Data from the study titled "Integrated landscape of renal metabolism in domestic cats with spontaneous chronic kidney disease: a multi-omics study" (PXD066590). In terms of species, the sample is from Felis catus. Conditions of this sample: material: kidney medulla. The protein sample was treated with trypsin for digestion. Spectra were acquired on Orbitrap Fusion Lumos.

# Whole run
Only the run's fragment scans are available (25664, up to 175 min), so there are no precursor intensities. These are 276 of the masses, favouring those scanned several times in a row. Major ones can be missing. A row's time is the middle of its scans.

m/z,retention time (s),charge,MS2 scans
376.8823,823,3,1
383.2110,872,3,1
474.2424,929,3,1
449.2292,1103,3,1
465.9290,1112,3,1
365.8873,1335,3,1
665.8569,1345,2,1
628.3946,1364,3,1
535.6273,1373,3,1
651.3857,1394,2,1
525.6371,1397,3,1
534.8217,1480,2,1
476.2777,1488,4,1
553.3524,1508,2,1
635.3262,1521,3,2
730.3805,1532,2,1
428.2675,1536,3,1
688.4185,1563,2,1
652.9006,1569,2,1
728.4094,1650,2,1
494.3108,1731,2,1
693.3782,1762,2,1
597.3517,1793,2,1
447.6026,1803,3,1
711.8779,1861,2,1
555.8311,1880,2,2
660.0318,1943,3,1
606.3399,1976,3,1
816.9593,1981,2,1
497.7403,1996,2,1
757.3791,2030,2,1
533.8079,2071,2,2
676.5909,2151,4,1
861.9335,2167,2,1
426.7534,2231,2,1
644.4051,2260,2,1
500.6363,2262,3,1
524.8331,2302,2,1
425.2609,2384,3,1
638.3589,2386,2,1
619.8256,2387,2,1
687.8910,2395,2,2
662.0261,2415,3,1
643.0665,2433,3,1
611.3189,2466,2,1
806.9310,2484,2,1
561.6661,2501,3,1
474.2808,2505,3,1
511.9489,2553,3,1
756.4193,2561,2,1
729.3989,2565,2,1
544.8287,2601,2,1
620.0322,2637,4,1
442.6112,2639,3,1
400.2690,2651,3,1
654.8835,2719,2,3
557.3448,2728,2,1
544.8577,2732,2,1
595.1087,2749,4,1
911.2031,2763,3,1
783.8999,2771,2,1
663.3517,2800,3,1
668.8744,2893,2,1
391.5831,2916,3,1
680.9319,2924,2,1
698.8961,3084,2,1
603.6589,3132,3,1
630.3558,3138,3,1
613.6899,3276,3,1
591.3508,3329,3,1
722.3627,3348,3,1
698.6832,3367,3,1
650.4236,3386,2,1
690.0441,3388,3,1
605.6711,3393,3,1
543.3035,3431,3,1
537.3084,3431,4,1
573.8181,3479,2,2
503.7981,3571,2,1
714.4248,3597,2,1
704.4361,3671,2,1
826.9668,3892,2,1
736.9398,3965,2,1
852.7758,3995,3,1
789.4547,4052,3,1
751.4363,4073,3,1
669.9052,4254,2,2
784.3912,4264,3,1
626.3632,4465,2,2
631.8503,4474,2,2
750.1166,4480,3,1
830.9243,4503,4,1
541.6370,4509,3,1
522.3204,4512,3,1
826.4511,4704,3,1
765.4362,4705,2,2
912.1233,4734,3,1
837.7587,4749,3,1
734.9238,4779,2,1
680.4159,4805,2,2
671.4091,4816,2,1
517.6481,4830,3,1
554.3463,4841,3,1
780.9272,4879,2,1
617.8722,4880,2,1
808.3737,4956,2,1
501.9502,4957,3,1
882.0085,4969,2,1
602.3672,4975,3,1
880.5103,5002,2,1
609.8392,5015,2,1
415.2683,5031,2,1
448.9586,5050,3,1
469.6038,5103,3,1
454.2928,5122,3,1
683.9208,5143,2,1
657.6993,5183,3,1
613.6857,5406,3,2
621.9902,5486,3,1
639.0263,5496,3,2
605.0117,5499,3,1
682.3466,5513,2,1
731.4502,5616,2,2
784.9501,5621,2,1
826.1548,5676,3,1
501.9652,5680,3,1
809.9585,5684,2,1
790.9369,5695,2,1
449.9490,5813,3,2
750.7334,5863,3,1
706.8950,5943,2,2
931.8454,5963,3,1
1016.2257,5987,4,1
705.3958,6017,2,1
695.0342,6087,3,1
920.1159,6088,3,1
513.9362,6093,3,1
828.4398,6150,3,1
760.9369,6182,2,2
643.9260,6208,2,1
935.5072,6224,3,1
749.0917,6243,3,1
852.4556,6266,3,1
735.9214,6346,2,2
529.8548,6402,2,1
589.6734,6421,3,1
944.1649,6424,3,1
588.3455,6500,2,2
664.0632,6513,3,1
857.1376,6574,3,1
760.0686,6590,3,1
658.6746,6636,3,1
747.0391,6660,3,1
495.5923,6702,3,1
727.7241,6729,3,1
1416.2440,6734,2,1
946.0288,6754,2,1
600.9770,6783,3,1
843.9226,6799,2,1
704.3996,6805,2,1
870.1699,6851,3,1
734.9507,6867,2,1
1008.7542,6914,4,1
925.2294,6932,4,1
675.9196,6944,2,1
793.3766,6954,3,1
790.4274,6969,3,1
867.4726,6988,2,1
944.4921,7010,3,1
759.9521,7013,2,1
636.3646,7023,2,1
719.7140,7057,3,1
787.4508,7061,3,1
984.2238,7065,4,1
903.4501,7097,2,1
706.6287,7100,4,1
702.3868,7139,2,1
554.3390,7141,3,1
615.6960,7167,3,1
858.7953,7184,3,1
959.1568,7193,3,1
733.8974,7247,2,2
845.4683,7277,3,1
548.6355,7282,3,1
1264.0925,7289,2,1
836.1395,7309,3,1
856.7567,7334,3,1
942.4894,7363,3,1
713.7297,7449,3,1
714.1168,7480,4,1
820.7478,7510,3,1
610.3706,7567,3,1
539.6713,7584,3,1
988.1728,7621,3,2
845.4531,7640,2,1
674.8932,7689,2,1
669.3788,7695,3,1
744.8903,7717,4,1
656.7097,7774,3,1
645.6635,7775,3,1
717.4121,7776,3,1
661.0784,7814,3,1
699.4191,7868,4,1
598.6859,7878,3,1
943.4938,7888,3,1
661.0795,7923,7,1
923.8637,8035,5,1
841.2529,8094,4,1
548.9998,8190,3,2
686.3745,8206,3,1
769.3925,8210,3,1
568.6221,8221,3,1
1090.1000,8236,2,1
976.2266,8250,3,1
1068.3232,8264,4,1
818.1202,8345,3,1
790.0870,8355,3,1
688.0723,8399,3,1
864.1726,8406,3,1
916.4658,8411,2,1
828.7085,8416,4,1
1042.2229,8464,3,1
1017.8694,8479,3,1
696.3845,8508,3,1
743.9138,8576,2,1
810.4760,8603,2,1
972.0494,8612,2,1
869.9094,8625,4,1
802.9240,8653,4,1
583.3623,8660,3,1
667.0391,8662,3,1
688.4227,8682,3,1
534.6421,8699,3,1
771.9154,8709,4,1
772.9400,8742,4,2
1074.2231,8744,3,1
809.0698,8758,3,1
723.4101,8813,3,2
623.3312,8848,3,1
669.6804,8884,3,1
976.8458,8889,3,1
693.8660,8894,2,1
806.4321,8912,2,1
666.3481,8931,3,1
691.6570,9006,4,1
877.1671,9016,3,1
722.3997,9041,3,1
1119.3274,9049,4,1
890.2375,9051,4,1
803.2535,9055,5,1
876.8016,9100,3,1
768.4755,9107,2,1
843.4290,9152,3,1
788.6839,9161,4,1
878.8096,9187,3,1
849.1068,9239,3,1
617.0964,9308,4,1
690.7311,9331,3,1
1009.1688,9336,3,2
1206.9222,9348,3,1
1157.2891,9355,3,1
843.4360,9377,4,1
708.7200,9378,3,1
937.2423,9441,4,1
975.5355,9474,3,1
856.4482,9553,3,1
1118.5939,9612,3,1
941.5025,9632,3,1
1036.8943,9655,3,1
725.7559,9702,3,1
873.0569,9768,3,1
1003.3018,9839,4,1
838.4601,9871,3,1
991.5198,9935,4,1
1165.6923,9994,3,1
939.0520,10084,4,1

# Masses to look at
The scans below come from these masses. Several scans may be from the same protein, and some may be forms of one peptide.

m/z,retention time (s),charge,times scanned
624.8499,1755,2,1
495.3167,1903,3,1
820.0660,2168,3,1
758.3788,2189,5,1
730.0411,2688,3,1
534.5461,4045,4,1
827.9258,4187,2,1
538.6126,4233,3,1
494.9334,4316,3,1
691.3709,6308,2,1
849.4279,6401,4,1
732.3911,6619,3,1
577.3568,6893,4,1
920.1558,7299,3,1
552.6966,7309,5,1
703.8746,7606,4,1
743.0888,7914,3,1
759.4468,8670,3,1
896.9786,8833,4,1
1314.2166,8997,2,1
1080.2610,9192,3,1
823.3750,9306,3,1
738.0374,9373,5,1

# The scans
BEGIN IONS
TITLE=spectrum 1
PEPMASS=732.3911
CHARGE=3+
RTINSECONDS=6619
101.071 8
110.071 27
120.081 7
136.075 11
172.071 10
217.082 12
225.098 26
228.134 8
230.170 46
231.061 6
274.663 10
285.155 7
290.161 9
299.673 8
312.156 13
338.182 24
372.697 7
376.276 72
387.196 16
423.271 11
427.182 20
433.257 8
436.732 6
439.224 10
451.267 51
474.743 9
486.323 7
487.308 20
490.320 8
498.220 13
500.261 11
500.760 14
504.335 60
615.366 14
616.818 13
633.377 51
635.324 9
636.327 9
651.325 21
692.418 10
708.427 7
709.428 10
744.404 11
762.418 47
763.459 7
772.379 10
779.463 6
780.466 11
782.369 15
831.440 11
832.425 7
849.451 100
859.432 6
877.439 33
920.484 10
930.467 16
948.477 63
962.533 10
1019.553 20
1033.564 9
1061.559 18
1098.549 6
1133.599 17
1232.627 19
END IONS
Identified fragments: nothing assigned
Best hit: unidentified

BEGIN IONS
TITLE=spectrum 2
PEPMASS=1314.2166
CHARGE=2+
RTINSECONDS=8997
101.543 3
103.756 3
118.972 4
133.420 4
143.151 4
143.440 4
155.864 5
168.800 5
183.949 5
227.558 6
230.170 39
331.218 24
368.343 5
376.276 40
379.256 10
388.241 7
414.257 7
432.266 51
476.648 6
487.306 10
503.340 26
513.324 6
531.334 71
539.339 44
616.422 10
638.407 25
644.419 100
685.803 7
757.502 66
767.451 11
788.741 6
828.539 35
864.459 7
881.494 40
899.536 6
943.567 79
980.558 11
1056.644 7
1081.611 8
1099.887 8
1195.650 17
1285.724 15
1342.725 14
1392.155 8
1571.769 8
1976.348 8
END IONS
Identified fragments: y1 +K(tmt) 376.276; y2 +Y 539.339; y3 +V 638.407; y4 +E 767.451; y5 +N 881.494; y6 +V 980.558; y7 +T 1081.611; y8 +N 1195.650; y9 +F 1342.725; b1 +(tmt)-T 331.218; b2 +T 432.266; b3 +V 531.334; b4 +L 644.419; b5 +L 757.502; b6 +A 828.539; b7 +D 943.567; b8 +I 1056.644; b10 +ND 1285.724; y5-NH3 864.459; b2-H2O 414.257; b3-H2O 513.324; a3 503.340; a4 616.422; intact tag 230.170
Best hit: (tmt)-TTVLLADINDFNTVNEVYK(tmt)
Estimated confidence: 99%
Source protein: 2-iminobutanoate/2-iminopropanoate deaminase (A0ABI7YKF6)

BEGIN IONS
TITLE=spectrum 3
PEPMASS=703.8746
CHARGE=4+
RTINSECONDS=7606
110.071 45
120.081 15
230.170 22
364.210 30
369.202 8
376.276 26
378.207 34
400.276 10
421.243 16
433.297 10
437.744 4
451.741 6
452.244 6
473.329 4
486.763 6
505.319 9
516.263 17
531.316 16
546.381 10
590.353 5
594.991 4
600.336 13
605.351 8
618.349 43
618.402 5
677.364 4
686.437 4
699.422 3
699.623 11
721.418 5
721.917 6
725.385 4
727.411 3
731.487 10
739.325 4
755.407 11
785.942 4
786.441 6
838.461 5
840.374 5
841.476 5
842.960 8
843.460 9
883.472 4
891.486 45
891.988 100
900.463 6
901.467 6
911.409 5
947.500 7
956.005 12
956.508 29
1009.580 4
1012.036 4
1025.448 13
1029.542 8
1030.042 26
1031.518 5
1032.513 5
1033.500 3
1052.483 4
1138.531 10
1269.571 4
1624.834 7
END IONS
Identified fragments: y1 +K(tmt) 376.276; y2 +E 505.319; y3 +L 618.402; y4 +L 731.487; y6 +YD 1009.580; y9²⁺ +YIR 721.418; y10²⁺ +E 785.942; y11²⁺ +N 842.960; y12²⁺ +P 891.486; y13²⁺ +E 956.005; y14²⁺ +F 1029.542; b2 +(tmt)-VA 400.276; b3 +M 531.316; b4 +S 618.349; b5 +H 755.407; b5²⁺ 378.207; b6²⁺ +F 451.741; b7 +E 1031.518; b7²⁺ 516.263; y13-NH3²⁺ 947.500; b4-H2O 600.336; b5-H2O²⁺ 369.202; a4 590.353; a5 727.411; parent-NH3⁴⁺ 699.623; imm. H 110.071; imm. F 120.081; intact tag 230.170; b6²⁺+i 452.244; y9²⁺+i 721.917; y10²⁺+i 786.441; y11²⁺+i 843.460; b7+i 1032.513
Best hit: (tmt)-VAMSHFEPNEYIRYDLLEK(tmt)
Estimated confidence: 99%
Source protein: Aconitate hydratase, mitochondrial (ACO2, A0ABI8ADN6)

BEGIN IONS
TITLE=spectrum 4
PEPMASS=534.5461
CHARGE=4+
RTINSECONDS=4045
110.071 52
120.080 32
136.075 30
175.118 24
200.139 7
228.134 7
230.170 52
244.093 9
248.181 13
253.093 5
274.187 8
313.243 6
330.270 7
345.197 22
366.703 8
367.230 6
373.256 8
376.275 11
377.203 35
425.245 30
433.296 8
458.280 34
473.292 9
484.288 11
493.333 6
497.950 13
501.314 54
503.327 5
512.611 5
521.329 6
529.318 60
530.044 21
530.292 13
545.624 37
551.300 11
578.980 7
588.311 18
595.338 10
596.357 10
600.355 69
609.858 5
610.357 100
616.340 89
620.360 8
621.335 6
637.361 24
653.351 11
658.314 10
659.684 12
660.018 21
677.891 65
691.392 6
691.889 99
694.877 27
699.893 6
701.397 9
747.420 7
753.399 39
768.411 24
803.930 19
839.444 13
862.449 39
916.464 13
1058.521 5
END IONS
Identified fragments: y1 +R 175.118; y2 +V 274.187; y3 +V 373.256; y4 +Q 501.314; y5 +D 616.340; y6 +H 753.399; y6²⁺ 377.203; y7 +Y 916.464; y8²⁺ +K(tmt) 637.361; y8³⁺ 425.245; y9²⁺ +D 694.877; y10²⁺ +F 768.411; y10³⁺ 512.611; y11²⁺ +A 803.930; y12²⁺ +A 839.444; b1 +(tmt)-D 345.197; b2 +L 458.280; b3 +A 529.318; b4 +A 600.355; b5 +F 747.420; b6 +D 862.449; b7²⁺ +K(tmt) 610.357; b8²⁺ +Y 691.889; b10³⁺ +HD 545.624; b11³⁺ +Q 588.311; b12³⁺ +V 621.335; y4-NH3 484.288; parent-H2O⁴⁺ 530.044; parent-NH3⁴⁺ 530.292; int. QV-CO 200.139; int. QV 228.134; int. DQ 244.093; int. HD 253.093; int. DK(tmt) 473.292; int. K(tmt)Y-CO 493.333; int. K(tmt)Y 521.329; int. FDK(tmt) 620.360; int. AFDK(tmt) 691.392; imm. H 110.071; imm. F 120.080; imm. Y 136.075; intact tag 230.170
Best hit: (tmt)-DLAAFDK(tmt)YHDQVVR
Estimated confidence: 99%
Source protein: Leukotriene A(4) hydrolase (LTA4H, A0ABI7XWI5)

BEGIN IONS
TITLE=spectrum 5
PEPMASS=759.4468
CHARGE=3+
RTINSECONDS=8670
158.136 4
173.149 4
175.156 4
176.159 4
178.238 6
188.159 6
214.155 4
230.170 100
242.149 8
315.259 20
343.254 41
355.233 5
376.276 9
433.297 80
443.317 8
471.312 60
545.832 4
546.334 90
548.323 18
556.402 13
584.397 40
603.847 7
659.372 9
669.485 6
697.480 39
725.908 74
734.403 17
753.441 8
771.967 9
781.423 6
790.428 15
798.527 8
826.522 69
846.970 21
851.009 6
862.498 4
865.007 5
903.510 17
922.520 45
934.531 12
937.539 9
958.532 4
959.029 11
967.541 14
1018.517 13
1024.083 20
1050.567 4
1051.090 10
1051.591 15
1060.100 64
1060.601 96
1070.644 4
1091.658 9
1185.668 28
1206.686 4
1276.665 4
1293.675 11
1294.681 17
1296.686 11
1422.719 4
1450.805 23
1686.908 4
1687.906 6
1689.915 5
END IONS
Identified fragments: y1 +K(tmt) 376.276; y2 +G 433.297; y3 +D 548.323; y4 +W 734.403; y5 +K(tmt) 1091.658; y5²⁺ 546.334; y6 +D 1206.686; y6²⁺ 603.847; y8 +PF 1450.805; y8²⁺ 725.908; y9²⁺ +E 790.428; y10²⁺ +L 846.970; y11²⁺ +L 903.510; y12²⁺ +Q 967.541; b1 +(tmt)-L 343.254; b2 +Q 471.312; b3 +L 584.397; b4 +L 697.480; b5 +E 826.522; b7 +PF 1070.644; b8 +D 1185.668; b9²⁺ +K(tmt) 771.967; b10²⁺ +W 865.007; b11²⁺ +D 922.520; y9-H2O²⁺ 781.423; y12-H2O²⁺ 958.532; y12-NH3²⁺ 959.029; a1 315.259; a2 443.317; a3 556.402; a4 669.485; a5 798.527; parent-H2O³⁺ 753.441; int. QL-CO 214.155; int. QL 242.149; int. QLL 355.233; int. DK(tmt)W 659.372; int. PFDK(tmt)WD 1018.517; intact tag 230.170
Best hit: (tmt)-LQLLEPFDK(tmt)WDGK(tmt)
Estimated confidence: 99%
Source protein: Aconitate hydratase, mitochondrial (ACO2, A0ABI8ADN6)

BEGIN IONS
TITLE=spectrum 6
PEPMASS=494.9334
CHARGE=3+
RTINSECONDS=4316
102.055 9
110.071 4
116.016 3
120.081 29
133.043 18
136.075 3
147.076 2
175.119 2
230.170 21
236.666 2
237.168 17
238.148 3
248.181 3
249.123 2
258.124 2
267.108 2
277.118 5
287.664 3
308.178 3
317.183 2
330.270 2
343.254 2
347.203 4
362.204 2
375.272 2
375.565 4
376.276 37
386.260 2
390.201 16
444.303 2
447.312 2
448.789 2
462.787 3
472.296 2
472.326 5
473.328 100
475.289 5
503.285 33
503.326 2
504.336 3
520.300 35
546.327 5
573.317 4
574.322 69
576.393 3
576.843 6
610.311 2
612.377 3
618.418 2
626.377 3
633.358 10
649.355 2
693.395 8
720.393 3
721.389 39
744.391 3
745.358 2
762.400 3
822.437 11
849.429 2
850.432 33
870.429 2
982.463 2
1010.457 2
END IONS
Identified fragments: y1 +K(tmt) 376.276; y2 +P 473.328; y2²⁺ 237.168; y3 +C(cam) 633.358; y3²⁺ 317.183; y4 +E 762.400; b1 +(tmt)-C(cam) 390.201; b2 +L 503.285; b3 +A 574.322; b4 +F 721.389; b5 +E 850.432; b6 +C(cam) 1010.457; y4-H2O 744.391; a1 362.204; a2 475.289; a3 546.327; a4 693.395; a5 822.437; a6 982.463; int. FE-CO 249.123; int. FE 277.118; imm. E 102.055; imm. F 120.081; imm. C(cam) 133.043; intact tag 230.170
Best hit: (tmt)-C(cam)LAFEC(cam)PK(tmt)
Estimated confidence: 99%
Source protein: Fibulin-1 (FBLN1, A0ABI7Y0U6)

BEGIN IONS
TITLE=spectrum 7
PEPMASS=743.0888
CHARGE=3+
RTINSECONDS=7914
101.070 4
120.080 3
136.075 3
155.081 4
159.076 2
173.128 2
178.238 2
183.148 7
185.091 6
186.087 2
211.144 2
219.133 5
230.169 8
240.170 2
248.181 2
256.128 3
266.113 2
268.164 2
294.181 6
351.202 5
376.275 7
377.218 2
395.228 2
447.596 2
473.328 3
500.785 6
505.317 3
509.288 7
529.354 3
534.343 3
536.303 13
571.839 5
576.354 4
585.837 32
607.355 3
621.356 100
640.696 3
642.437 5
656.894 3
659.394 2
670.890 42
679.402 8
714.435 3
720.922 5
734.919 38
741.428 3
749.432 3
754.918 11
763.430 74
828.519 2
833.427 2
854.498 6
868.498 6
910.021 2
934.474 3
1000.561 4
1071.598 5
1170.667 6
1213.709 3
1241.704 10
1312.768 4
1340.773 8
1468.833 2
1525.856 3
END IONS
Identified fragments: y2 +SL 219.133; b7 1000.561; b7²⁺ 500.785; b8 +A 1071.598; b8²⁺ 536.303; b9 +V 1170.667; b9²⁺ 585.837; b10 +A 1241.704; b10²⁺ 621.356; b11 +V 1340.773; b11²⁺ 670.890; b12 +Q 1468.833; b12²⁺ 734.919; b13 +G 1525.856; b13²⁺ 763.430; b15²⁺ +PL 868.498; b6-NH3 854.498; b13-NH3²⁺ 754.918; b16-H2O²⁺ 910.021; a10 1213.709; int. GP 155.081; int. AS 159.076; int. PL-CO 183.148; int. QG 186.087; int. PL 211.144; int. GPL 268.164; imm. Q 101.070; intact tag 230.169
Best hit: (tmt)-GSRVEIEAVAVQGPLTTASL
Estimated confidence: 90%
Source protein: 2-iminobutanoate/2-iminopropanoate deaminase (A0ABI7YKF6)

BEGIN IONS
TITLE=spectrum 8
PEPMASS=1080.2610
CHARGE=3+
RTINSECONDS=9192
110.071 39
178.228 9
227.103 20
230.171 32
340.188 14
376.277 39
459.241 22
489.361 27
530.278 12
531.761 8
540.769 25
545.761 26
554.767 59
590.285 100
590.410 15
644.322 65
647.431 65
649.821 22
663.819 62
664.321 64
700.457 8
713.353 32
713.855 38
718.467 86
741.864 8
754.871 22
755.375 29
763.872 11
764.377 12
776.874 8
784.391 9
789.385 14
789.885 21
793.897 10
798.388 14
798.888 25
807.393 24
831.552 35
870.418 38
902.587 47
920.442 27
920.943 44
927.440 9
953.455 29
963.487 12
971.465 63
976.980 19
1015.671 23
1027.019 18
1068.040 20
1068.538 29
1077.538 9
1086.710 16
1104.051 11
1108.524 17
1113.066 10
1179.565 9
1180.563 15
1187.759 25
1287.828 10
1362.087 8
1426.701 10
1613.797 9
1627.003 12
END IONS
Identified fragments: y1 +K(tmt) 376.277; y2 +L 489.361; y3 +T 590.410; y4 +G 647.431; y5 +A 718.467; y6 +I 831.552; y7 +A 902.587; y8 +L 1015.671; y9 +A 1086.710; y10 +T 1187.759; y12²⁺ +IV 700.457; b2 +(tmt)-ND 459.241; b3 +A 530.278; b4 +N 644.322; b6 +PE 870.418; b7 +T 971.465; b8 +H 1108.524; b8²⁺ 554.767; b9 +A 1179.565; b9²⁺ 590.285; b10²⁺ +F 663.819; b11²⁺ +V 713.353; b12²⁺ +T 763.872; b13²⁺ +S 807.393; b15²⁺ +PE 920.442; b16²⁺ +I 976.980; b7-H2O 953.455; b8-H2O²⁺ 545.761; b12-H2O²⁺ 754.871; b13-H2O²⁺ 798.388; b13-NH3²⁺ 798.888; b18-H2O²⁺ 1068.040; b18-NH3²⁺ 1068.538; b19-NH3²⁺ 1104.051; int. PE 227.103; int. PEI 340.188; imm. H 110.071; intact tag 230.171; b10²⁺+i 664.321; b11²⁺+i 713.855; b12-H2O²⁺+i 755.375; b12²⁺+i 764.377; b15²⁺+i 920.943
Best hit: (tmt)-NDANPETHAFVTSPEIVTALAIAGTLK(tmt)
Estimated confidence: 99%
Source protein: Aconitate hydratase, mitochondrial (ACO2, A0ABI8ADN6)

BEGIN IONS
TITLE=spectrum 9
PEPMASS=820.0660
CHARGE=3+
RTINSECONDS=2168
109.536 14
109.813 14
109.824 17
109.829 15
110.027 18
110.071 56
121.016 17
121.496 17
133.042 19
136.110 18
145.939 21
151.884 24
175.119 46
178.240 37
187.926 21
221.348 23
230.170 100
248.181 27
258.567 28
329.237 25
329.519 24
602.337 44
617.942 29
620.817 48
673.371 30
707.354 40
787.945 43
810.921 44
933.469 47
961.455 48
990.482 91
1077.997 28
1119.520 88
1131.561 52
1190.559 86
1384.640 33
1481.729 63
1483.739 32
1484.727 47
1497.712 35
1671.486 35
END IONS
Identified fragments: y1 +R 175.119; y8 933.469; y9 +G 990.482; y10 +E 1119.520; y11 +A 1190.559; y13 +GH 1384.640; y14 +L 1497.712; b3 +K(tmt)ED 602.337; b4 +A 673.371; b6 +C(cam)Q 961.455; b8 +LG 1131.561; imm. H 110.071; imm. C(cam) 133.042; intact tag 230.170
Best hit: K(tmt)EDAC(cam)QLGHAEGPC(cam)LGMVTR
Estimated confidence: 55%
Alternatives: (tmt)-KEDAC(cam)QLGHAEGPC(cam)LGMVTR 45%
Source protein: Protein AMBP (AMBP, E1CJT2)

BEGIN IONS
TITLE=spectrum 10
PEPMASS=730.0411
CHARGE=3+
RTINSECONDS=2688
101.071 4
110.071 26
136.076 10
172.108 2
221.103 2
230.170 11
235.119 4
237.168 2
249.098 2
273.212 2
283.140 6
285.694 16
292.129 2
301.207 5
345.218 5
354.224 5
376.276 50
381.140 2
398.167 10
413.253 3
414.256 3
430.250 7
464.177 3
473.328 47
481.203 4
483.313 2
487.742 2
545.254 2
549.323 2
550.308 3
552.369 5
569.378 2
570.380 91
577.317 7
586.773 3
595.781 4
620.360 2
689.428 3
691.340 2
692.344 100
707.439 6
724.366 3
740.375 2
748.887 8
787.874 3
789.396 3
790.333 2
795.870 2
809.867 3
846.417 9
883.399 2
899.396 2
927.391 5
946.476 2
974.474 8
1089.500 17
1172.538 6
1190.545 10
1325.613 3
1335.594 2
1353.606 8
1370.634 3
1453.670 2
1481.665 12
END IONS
Identified fragments: y1 +K(tmt) 376.276; y2 +P 473.328; y2²⁺ 237.168; y3 +P 570.380; y3²⁺ 285.694; y4 +H 707.439; y4²⁺ 354.224; y7²⁺ +TYQ 550.308; y11²⁺ 748.887; b1 +(tmt)-A 301.207; b2 +E 430.250; b3 +F 577.317; b4 +D 692.344; b5 +P 789.396; b6 +G 846.417; b7 +Q 974.474; b8 +D 1089.500; b9 +T 1190.545; b10 +Y 1353.606; b11 +Q 1481.665; b12²⁺ +H 809.867; y3-H2O 552.369; y4-H2O 689.428; y11-NH3²⁺ 740.375; b9-H2O 1172.538; b10-H2O 1335.594; a1 273.212; a3 549.323; a7 946.476; a10 1325.613; a11 1453.670; parent-NH3³⁺ 724.366; int. HP 235.119; int. PGQ 283.140; int. YQ 292.129; int. DPGQ 398.167; imm. Q 101.071; imm. H 110.071; imm. Y 136.076; intact tag 230.170
Best hit: (tmt)-AEFDPGQDTYQHPPK(tmt)
Estimated confidence: 99%
Source protein: Aconitate hydratase, mitochondrial (ACO2, A0ABI8ADN6)

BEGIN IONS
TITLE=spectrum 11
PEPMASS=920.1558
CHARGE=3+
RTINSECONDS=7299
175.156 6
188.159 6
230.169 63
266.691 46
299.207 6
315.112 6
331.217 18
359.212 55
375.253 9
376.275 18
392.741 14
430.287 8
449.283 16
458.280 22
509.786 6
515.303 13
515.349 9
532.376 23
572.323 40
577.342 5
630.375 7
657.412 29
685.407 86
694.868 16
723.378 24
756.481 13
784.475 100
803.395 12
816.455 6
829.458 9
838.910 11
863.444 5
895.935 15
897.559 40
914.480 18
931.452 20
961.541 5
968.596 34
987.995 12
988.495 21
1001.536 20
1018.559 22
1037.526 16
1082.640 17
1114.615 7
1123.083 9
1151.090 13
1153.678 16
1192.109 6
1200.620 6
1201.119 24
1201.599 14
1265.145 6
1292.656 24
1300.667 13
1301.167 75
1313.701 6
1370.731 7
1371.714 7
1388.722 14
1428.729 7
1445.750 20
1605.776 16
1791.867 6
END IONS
Identified fragments: y1 +K(tmt) 376.275; y2 +R 532.376; y2²⁺ 266.691; y5 +QWD 961.541; y6 +G 1018.559; y6²⁺ 509.786; y9 +PC(cam)I 1388.722; y9²⁺ 694.868; y10 +G 1445.750; y10²⁺ 723.378; y11 +C(cam) 1605.776; y11²⁺ 803.395; y12²⁺ +A 838.910; y13²⁺ +N 895.935; y14²⁺ +A 931.452; y15²⁺ +L 987.995; y16²⁺ +V 1037.526; y19²⁺ +GGI 1151.090; y20²⁺ +V 1200.620; b1 +(tmt)-E 359.212; b2 +V 458.280; b3 +G 515.303; b4 +G 572.323; b5 +I 685.407; b6 +V 784.475; b7 +L 897.559; b8 +A 968.596; b9 +N 1082.640; b10 +A 1153.678; b11 +C(cam) 1313.701; b12 +G 1370.731; y2-NH3 515.349; y3-NH3 630.375; y4-NH3 816.455; y6-NH3 1001.536; y7-NH3 1114.615; y9-NH3 1371.714; y10-NH3 1428.729; a1 331.217; a2 430.287; a5 657.412; a6 756.481; parent-NH3³⁺ 914.480; int. C(cam)GP 315.112; intact tag 230.169; y15²⁺+i 988.495
Best hit: (tmt)-EVGGIVLANAC(cam)GPC(cam)IGQWDRK(tmt)
Estimated confidence: 99%
Source protein: Aconitate hydratase, mitochondrial (ACO2, A0ABI8ADN6)

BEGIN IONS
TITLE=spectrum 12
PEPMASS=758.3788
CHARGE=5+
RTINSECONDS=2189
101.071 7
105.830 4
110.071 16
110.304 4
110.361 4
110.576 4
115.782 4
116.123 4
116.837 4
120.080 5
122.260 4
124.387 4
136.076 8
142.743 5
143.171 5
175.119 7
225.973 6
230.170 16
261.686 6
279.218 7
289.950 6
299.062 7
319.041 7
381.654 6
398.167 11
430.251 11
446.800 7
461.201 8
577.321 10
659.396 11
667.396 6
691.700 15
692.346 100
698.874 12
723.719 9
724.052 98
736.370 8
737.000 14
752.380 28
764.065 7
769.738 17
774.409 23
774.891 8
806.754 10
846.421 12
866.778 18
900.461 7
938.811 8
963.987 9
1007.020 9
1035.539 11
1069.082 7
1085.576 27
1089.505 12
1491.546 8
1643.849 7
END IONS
Relative to scan 10, this peptide measures about 1599.76 Da heavier. The peaks in common include scan 10's b2, b3, b4, b6 and b8. Moved by the same mass, divided by the ion's charge: scan 10's y3²⁺ to 1085.576 (y18²⁺ here).
Identified fragments: y1 +R 175.119; y7 774.409; y14²⁺ 752.380; y17³⁺ +PK(tmt)D 691.700; y18²⁺ +P 1085.576; y18³⁺ 724.052; y19³⁺ +H 769.738; y21³⁺ +YQ 866.778; y22³⁺ +T 900.461; y23³⁺ +D 938.811; b2 +(tmt)-AE 430.251; b3 +F 577.321; b4 +D 692.346; b6 +PG 846.421; b8 +QD 1089.505; int. DPGQ 398.167; int. PPK(tmt)D 667.396; imm. Q 101.071; imm. H 110.071; imm. F 120.080; imm. Y 136.076; intact tag 230.170
Best hit: (tmt)-AEFDPGQDTYQHPPK(tmt)DSSGQRVDVSPTSQR
Estimated confidence: 90%
Source protein: Aconitate hydratase, mitochondrial (ACO2, A0ABI8ADN6)

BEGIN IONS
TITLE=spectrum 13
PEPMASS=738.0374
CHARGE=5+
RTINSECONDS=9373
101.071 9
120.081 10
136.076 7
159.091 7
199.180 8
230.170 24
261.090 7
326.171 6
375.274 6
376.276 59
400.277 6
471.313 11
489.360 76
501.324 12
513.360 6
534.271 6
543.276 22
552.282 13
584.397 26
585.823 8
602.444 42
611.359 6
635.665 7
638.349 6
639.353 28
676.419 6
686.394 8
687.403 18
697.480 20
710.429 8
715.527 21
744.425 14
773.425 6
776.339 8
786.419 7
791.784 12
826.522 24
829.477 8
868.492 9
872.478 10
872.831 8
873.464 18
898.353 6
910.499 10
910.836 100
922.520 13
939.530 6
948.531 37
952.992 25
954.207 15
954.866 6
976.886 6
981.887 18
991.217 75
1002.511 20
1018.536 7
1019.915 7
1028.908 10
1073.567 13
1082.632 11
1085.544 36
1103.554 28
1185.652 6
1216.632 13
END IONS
Relative to scan 5, this peptide measures about 1409.83 Da heavier. Recurring here: scan 5's b2, b3, b4, b5, b11²⁺ and y1.
Identified fragments: y1 +K(tmt) 376.276; y2 +I 489.360; y3 +L 602.444; y4 +I 715.527; b2 +(tmt)-LQ 471.313; b3 +L 584.397; b4 +L 697.480; b5 +E 826.522; b11²⁺ 922.520; b14³⁺ +GK(tmt)D 791.784; b15³⁺ +L 829.477; b17³⁺ +ED 910.836; b18³⁺ +L 948.531; b19³⁺ +Q 991.217; b20³⁺ +I 1028.908; imm. Q 101.071; imm. F 120.081; imm. W 159.091; intact tag 230.170
Best hit: (tmt)-LQLLEPFDK(tmt)WDGK(tmt)DLEDLQILIK(tmt)
Estimated confidence: 99%
Source protein: Aconitate hydratase, mitochondrial (ACO2, A0ABI8ADN6)

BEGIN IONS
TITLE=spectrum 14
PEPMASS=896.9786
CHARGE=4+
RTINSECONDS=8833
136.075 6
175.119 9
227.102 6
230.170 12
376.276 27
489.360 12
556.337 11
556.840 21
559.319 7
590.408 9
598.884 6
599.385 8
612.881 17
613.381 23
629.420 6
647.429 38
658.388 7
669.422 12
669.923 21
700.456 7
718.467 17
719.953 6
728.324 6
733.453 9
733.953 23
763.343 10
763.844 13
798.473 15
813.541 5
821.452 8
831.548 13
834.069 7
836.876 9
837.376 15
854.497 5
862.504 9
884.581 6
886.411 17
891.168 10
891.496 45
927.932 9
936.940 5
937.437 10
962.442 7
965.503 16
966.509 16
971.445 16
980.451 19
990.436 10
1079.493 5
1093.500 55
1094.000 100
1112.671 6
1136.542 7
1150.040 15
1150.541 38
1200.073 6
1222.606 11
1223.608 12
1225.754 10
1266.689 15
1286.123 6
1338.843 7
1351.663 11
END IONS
Relative to scan 8, the neutral mass is about 346.12 Da heavier. The peaks in common include that scan's y1, y2, y3, y4, y5, y6 and y12²⁺. Shifted by that mass, divided by the ion's charge: that scan's b4 to 990.436 (b9 here), b9²⁺ to 763.343 (b14²⁺ here), b10²⁺ to 836.876 (b15²⁺ here), b11²⁺ to 886.411 (b16²⁺ here), b12²⁺ to 936.940 (b17²⁺ here).
Identified fragments: y1 +K(tmt) 376.276; y2 +L 489.360; y3 +T 590.408; y4 +G 647.429; y5 +A 718.467; y6 +I 831.548; y12²⁺ 700.456; b9 990.436; b14²⁺ 763.343; b15²⁺ +F 836.876; b16²⁺ +V 886.411; b17²⁺ +T 936.940; b18²⁺ +S 980.451; b20²⁺ +PE 1093.500; b21²⁺ +I 1150.040; y4-H2O 629.420; y6-H2O 813.541; y7-H2O 884.581; b17-H2O²⁺ 927.932; b18-H2O²⁺ 971.445; a9 962.442; intact tag 230.170; b14²⁺+i 763.844; b15²⁺+i 837.376; b17²⁺+i 937.437; b20²⁺+i 1094.000; b21²⁺+i 1150.541
Best hit: NFTGRNDANPETHAFVTSPEIVTALAIAGTLK(tmt)
Estimated confidence: 90%
Source protein: Aconitate hydratase, mitochondrial (ACO2, A0ABI8ADN6)

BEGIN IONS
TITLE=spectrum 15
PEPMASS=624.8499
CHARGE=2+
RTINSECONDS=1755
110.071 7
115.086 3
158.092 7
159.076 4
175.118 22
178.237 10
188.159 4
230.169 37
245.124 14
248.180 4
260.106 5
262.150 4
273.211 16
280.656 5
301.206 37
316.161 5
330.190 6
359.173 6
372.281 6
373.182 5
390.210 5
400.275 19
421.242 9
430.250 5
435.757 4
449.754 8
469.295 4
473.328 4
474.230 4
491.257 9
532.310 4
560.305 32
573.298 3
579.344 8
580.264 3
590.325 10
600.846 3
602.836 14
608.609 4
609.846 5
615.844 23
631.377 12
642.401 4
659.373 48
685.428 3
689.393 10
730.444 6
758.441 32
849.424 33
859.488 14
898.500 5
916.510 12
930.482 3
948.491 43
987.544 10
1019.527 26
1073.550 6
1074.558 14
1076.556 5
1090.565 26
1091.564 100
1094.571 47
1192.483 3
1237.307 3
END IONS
Identified fragments: y1 +R 175.118; y2 +S 262.150; y4 +GA 390.210; y5 +T 491.257; y6 +V 590.325; y7 +V 689.393; y8 +C(cam) 849.424; y9 +V 948.491; b1 +(tmt)-A 301.206; b2 +V 400.275; b3 +C(cam) 560.305; b4 +V 659.373; b5 +V 758.441; b6 +T 859.488; b7 +G 916.510; b8 +A 987.544; y1-NH3 158.092; y2-NH3 245.124; y3-NH3 316.161; y4-NH3 373.182; y5-NH3 474.230; y6-NH3 573.298; y9-H2O 930.482; b7-H2O 898.500; a1 273.211; a2 372.281; a3 532.310; a4 631.377; a5 730.444; parent-H2O²⁺ 615.844; int. TG 159.076; int. VC(cam) 260.106; int. VC(cam)V 359.173; intact tag 230.169
Best hit: (tmt)-AVC(cam)VVTGASR
Estimated confidence: 99%
Source protein: Sepiapterin reductase (SPR, A0ABI7XKL8)

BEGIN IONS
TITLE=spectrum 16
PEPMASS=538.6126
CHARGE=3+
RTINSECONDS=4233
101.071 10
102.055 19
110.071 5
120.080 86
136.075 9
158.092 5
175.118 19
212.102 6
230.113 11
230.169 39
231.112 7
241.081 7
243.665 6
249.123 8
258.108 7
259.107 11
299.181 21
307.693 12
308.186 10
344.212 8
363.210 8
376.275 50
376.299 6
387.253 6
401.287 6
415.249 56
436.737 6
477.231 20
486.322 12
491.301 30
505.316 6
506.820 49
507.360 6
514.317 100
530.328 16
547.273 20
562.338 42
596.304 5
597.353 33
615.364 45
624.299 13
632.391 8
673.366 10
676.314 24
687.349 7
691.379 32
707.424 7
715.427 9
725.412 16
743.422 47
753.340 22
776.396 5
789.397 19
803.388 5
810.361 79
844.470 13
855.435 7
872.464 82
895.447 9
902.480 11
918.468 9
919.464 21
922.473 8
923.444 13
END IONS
Identified fragments: y1 +K(tmt) 376.275; y2 +D 491.301; y3 +A 562.338; y4 +E 691.379; b2 +(tmt)-SC(cam) 477.231; b3 +F 624.299; b4 +E 753.340; b5 +G 810.361; b6 +L 923.444; y4-H2O 673.366; a3 596.304; a6 895.447; imm. E 102.055; imm. F 120.080; intact tag 230.169
Best hit: (tmt)-SC(cam)FEGLEADK(tmt)
Estimated confidence: 99%
Source protein: Albumin domain-containing protein (AFM, A0ABI7XHI1)

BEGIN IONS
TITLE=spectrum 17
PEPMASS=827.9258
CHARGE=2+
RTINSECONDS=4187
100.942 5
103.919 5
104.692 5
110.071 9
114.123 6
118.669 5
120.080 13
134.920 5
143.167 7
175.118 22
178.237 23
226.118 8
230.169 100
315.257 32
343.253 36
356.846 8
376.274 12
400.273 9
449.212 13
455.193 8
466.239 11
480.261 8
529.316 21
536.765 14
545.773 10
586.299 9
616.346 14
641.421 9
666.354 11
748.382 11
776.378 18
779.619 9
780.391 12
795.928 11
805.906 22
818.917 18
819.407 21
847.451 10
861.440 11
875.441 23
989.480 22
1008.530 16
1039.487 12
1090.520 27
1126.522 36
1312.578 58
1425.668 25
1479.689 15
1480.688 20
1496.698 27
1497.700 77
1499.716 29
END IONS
Identified fragments: y1 +R 175.118; y4 +GSF 466.239; y6 +TV 666.354; y7 +N 780.391; y9 +C(cam)V 1039.487; y10 +S 1126.522; y12 +GE 1312.578; b1 +(tmt)-L 343.253; b2 +G 400.273; b3 +E 529.316; b4 +S 616.346; b5 +C(cam) 776.378; b6 +V 875.441; b7 +N 989.480; b8 +T 1090.520; y4-NH3 449.212; y8-H2O 861.440; a1 315.257; a5 748.382; a6 847.451; parent-H2O²⁺ 818.917; parent-NH3²⁺ 819.407; imm. F 120.080; intact tag 230.169
Best hit: (tmt)-LGESC(cam)VNTVGSFR
Estimated confidence: 99%
Source protein: Fibulin-1 (FBLN1, A0ABI7Y0U6)

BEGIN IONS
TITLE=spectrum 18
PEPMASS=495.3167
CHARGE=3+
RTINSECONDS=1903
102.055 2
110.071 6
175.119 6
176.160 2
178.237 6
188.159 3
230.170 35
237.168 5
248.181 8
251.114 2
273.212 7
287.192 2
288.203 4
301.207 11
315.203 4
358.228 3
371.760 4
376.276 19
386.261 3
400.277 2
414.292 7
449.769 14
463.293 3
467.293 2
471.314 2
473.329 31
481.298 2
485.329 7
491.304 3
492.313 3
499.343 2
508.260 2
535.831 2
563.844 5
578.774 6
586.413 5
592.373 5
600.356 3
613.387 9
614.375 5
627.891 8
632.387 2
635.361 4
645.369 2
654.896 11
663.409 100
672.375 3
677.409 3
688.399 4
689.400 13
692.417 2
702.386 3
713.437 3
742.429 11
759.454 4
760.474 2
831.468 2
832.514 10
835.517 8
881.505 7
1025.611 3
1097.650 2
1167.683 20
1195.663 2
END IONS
Identified fragments: y1 +K(tmt) 376.276; y2 +P 473.329; y2²⁺ 237.168; y3 +L 586.413; y4²⁺ +R 371.760; y7²⁺ +AQE 535.831; y8²⁺ +L 592.373; b1 +(tmt)-A 301.207; b2 +L 414.292; b3 +A 485.329; b4 +Q 613.387; b5 +E 742.429; b6²⁺ +R 449.769; y6-H2O²⁺ 491.304; b6-NH3 881.505; a1 273.212; imm. E 102.055; intact tag 230.170
Best hit: (tmt)-ALAQERLPK(tmt)
Estimated confidence: 99%
Source protein: FMN hydroxy acid dehydrogenase domain-containing protein (HAO2, A0ABI8A0E3)

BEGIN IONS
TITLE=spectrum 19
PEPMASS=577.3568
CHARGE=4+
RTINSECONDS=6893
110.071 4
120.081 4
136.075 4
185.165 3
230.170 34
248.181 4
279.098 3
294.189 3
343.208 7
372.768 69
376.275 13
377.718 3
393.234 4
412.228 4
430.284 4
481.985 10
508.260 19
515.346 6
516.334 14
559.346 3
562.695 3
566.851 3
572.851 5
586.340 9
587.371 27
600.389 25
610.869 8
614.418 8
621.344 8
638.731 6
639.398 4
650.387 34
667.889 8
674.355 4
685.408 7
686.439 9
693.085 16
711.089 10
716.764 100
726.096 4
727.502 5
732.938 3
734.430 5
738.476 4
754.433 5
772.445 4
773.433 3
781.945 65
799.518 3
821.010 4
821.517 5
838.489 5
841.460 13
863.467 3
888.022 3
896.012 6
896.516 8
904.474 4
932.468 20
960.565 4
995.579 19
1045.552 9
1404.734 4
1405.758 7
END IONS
Identified fragments: y1 +K(tmt) 376.275; y4²⁺ +IVR 372.768; y5²⁺ +D 430.284; y8³⁺ +K(tmt)NI 481.985; y10³⁺ +LE 562.695; y11³⁺ +L 600.389; y12³⁺ +D 638.731; b1 +(tmt)-Y 393.234; b2 +D 508.260; b3 +L 621.344; b4 +L 734.430; b5 +E 863.467; b6²⁺ +K(tmt) 610.869; b7²⁺ +N 667.889; b9²⁺ +ID 781.945; b10²⁺ +I 838.489; b11²⁺ +V 888.022; y2-NH3 515.346; y3-NH3 614.418; y4-NH3 727.502; b9-NH3²⁺ 773.433; parent-H2O⁴⁺ 572.851; imm. Y 136.075; intact tag 230.170
Best hit: (tmt)-YDLLEK(tmt)NIDIVRK(tmt)
Estimated confidence: 99%
Source protein: Aconitate hydratase, mitochondrial (ACO2, A0ABI8ADN6)

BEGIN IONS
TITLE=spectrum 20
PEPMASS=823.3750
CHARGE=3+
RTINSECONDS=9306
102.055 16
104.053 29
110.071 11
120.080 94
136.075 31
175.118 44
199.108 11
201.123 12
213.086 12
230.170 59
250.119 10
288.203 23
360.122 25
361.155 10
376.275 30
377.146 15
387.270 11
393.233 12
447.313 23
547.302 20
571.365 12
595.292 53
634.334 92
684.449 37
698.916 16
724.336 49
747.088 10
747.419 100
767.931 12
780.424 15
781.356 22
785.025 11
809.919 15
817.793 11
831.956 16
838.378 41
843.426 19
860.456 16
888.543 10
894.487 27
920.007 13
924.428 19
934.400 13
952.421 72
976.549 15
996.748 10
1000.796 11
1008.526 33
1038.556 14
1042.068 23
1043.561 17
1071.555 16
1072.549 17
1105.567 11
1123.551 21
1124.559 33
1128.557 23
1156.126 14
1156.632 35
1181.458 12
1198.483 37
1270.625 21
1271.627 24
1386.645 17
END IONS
Identified fragments: y1 +R 175.118; y3 +LV 387.270; y4 +C(cam) 547.302; y5 +S 634.334; y6 +I 747.419; y7 +F 894.487; y8 +N 1008.526; y9 +D 1123.551; y10 +F 1270.625; b1 +(tmt)-Y 393.233; b3 +SD 595.292; b4 +E 724.336; b5 +G 781.356; b6 +G 838.378; b7 +N 952.421; b9 +MD 1198.483; b9-NH3 1181.458; a7 924.428; int. IS 201.123; int. ISC(cam) 361.155; int. FDN 377.146; imm. E 102.055; imm. M 104.053; imm. F 120.080; imm. Y 136.075; intact tag 230.170; y10+i 1271.627
Best hit: (tmt)-YSDEGGNMDFDNFISC(cam)LVR
Estimated confidence: 99%
Source protein: EF-hand domain-containing protein (PCYOX1, A0ABI7ZTT2)

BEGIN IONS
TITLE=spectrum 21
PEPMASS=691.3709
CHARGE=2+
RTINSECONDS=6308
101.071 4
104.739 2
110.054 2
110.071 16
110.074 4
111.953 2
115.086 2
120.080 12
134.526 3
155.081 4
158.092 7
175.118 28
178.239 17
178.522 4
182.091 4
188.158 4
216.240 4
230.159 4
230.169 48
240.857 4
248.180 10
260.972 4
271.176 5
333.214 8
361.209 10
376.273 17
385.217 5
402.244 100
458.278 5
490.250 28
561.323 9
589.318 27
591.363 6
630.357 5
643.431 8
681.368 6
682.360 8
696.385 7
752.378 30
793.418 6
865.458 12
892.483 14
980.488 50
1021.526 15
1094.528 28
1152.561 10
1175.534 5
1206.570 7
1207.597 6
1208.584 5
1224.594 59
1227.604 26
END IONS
Identified fragments: y1 +R 175.118; y4 +GGI 402.244; y6 +LD 630.357; y7 +Y 793.418; y8 +V 892.483; y9 +E 1021.526; b1 +(tmt)-M 361.209; b2 +E 490.250; b3 +V 589.318; b4 +Y 752.378; b5 +L 865.458; b6 +D 980.488; b8 +GG 1094.528; y1-NH3 158.092; y2-NH3 271.176; y4-NH3 385.217; a1 333.214; a3 561.323; parent-H2O²⁺ 682.360; intact tag 230.169
Best hit: (tmt)-MEVYLDGGIR
Estimated confidence: 99%
Source protein: FMN hydroxy acid dehydrogenase domain-containing protein (HAO2, A0ABI8A0E3)

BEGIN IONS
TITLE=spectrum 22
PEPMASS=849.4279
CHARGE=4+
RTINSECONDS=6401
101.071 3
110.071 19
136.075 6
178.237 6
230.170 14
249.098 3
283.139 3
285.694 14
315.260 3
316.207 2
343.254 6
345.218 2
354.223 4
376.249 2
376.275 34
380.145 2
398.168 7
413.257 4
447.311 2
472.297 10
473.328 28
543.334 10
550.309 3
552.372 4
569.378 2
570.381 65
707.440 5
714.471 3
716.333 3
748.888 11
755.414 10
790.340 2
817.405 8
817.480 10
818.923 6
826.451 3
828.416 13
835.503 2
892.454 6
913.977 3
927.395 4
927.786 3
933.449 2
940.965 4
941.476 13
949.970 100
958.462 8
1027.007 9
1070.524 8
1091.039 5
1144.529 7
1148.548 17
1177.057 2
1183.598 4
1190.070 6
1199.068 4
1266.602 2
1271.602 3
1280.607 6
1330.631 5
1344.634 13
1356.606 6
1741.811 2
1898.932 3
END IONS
Relative to scan 10, the neutral mass is about 1206.58 Da heavier. The peaks in common include that scan's y1, y2, y3, y3²⁺, y4, y4²⁺, y7²⁺ and y11²⁺. Moved by the same mass: scan 10's b4 to 1898.932 (b15 here).
Identified fragments: y1 +K(tmt) 376.275; y2 +P 473.328; y3 +P 570.381; y3²⁺ 285.694; y4 +H 707.440; y4²⁺ 354.223; y5 +Q 835.503; y7²⁺ +TY 550.309; y11²⁺ 748.888; b1 +(tmt)-L 343.254; b2 +E 472.297; b3 +A 543.334; b5 +PD 755.414; b6 +A 826.451; b7 +D 941.476; b8 +E 1070.524; b9 +L 1183.598; b13²⁺ 818.923; b14²⁺ +F 892.454; b15 +D 1898.932; b15²⁺ 949.970; b17²⁺ +PG 1027.007; b18²⁺ +Q 1091.039; b19²⁺ +D 1148.548; b20²⁺ +T 1199.068; b21²⁺ +Y 1280.607; b22²⁺ +Q 1344.634; y3-H2O 552.372; b15-H2O²⁺ 940.965; b20-H2O²⁺ 1190.070; b21-H2O²⁺ 1271.602; a1 315.260; int. PGQ 283.139; int. DTY 380.145; int. DPGQ 398.168; int. PRAEFD 716.333; imm. Q 101.071; imm. H 110.071; imm. Y 136.075; intact tag 230.170
Best hit: (tmt)-LEAPDADELPRAEFDPGQDTYQHPPK(tmt)
Estimated confidence: 99%
Source protein: Aconitate hydratase, mitochondrial (ACO2, A0ABI8ADN6)

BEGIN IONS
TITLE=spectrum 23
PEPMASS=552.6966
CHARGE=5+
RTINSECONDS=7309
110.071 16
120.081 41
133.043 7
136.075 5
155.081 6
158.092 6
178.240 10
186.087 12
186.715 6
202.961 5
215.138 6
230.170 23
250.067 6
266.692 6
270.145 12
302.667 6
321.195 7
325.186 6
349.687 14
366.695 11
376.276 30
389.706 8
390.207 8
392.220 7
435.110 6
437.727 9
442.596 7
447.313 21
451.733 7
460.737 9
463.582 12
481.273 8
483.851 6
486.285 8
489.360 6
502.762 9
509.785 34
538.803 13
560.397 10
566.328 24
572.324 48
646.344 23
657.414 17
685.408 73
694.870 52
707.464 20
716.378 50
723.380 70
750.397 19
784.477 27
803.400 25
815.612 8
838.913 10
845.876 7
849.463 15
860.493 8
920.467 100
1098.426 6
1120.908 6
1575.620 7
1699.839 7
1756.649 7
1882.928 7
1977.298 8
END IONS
Identified fragments: y1 +K(tmt) 376.276; y2²⁺ +R 266.692; y5²⁺ +QWD 481.273; y6²⁺ +G 509.785; y7²⁺ +I 566.328; y8²⁺ +C(cam) 646.344; y9²⁺ +P 694.870; y9³⁺ 463.582; y10²⁺ +G 723.380; y11²⁺ +C(cam) 803.400; y12²⁺ +A 838.913; b4 572.324; b5 +I 685.408; b6 +V 784.477; a5 657.414; int. GP 155.081; int. AN-CO 158.092; int. AN 186.087; imm. C(cam) 133.043; intact tag 230.170
Best hit: (tmt)-EVGGIVLANAC(cam)GPC(cam)IGQWDRK(tmt) selected as M+1
Estimated confidence: 99%
Source protein: Aconitate hydratase, mitochondrial (ACO2, A0ABI8ADN6)

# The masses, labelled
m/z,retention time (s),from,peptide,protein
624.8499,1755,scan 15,(tmt)-AVC(cam)VVTGASR,SPR
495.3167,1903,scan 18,(tmt)-ALAQERLPK(tmt),HAO2
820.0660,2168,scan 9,K(tmt)EDAC(cam)QLGHAEGPC(cam)LGMVTR (site uncertain),AMBP
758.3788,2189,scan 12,(tmt)-AEFDPGQDTYQHPPK(tmt)DSSGQRVDVSPTSQR,ACO2
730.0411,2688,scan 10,(tmt)-AEFDPGQDTYQHPPK(tmt),ACO2
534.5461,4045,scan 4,(tmt)-DLAAFDK(tmt)YHDQVVR,LTA4H
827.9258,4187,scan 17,(tmt)-LGESC(cam)VNTVGSFR,FBLN1
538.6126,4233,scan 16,(tmt)-SC(cam)FEGLEADK(tmt),AFM
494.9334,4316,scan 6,(tmt)-C(cam)LAFEC(cam)PK(tmt),FBLN1
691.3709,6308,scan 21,(tmt)-MEVYLDGGIR,HAO2
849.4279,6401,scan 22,(tmt)-LEAPDADELPRAEFDPGQDTYQHPPK(tmt),ACO2
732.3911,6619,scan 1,unknown,-
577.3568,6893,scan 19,(tmt)-YDLLEK(tmt)NIDIVRK(tmt),ACO2
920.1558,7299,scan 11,(tmt)-EVGGIVLANAC(cam)GPC(cam)IGQWDRK(tmt),ACO2
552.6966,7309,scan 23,(tmt)-EVGGIVLANAC(cam)GPC(cam)IGQWDRK(tmt) selected as M+1,ACO2
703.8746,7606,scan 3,(tmt)-VAMSHFEPNEYIRYDLLEK(tmt),ACO2
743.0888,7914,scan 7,(tmt)-GSRVEIEAVAVQGPLTTASL,2-iminobutanoate/2-iminopropanoate deaminase (A0ABI7YKF6)
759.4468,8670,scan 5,(tmt)-LQLLEPFDK(tmt)WDGK(tmt),ACO2
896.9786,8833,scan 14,NFTGRNDANPETHAFVTSPEIVTALAIAGTLK(tmt),ACO2
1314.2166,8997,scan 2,(tmt)-TTVLLADINDFNTVNEVYK(tmt),2-iminobutanoate/2-iminopropanoate deaminase (A0ABI7YKF6)
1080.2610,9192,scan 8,(tmt)-NDANPETHAFVTSPEIVTALAIAGTLK(tmt),ACO2
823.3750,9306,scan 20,(tmt)-YSDEGGNMDFDNFISC(cam)LVR,PCYOX1
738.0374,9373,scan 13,(tmt)-LQLLEPFDK(tmt)WDGK(tmt)DLEDLQILIK(tmt),ACO2

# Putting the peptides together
- Scans 2 and 7: 2 peptides of 2-iminobutanoate/2-iminopropanoate deaminase (A0ABI7YKF6). These scans cover residues 243-261 and 282-301 of its 301 residues.
- Scans 3, 5, 8, 10, 11, 12, 13, 14, 19, 22 and 23: 10 peptides of Aconitate hydratase, mitochondrial (ACO2, A0ABI8ADN6). These scans cover residues 39-64, 445-465, 482-513 and 531-594 of its 788 residues.
- Scans 6 and 17: 2 peptides of Fibulin-1 (FBLN1, A0ABI7Y0U6). These scans cover residues 231-243 and 553-560 of its 705 residues.
- Scans 18 and 21: 2 peptides of FMN hydroxy acid dehydrogenase domain-containing protein (HAO2, A0ABI8A0E3). These scans cover residues 11-19 and 274-283 of its 377 residues.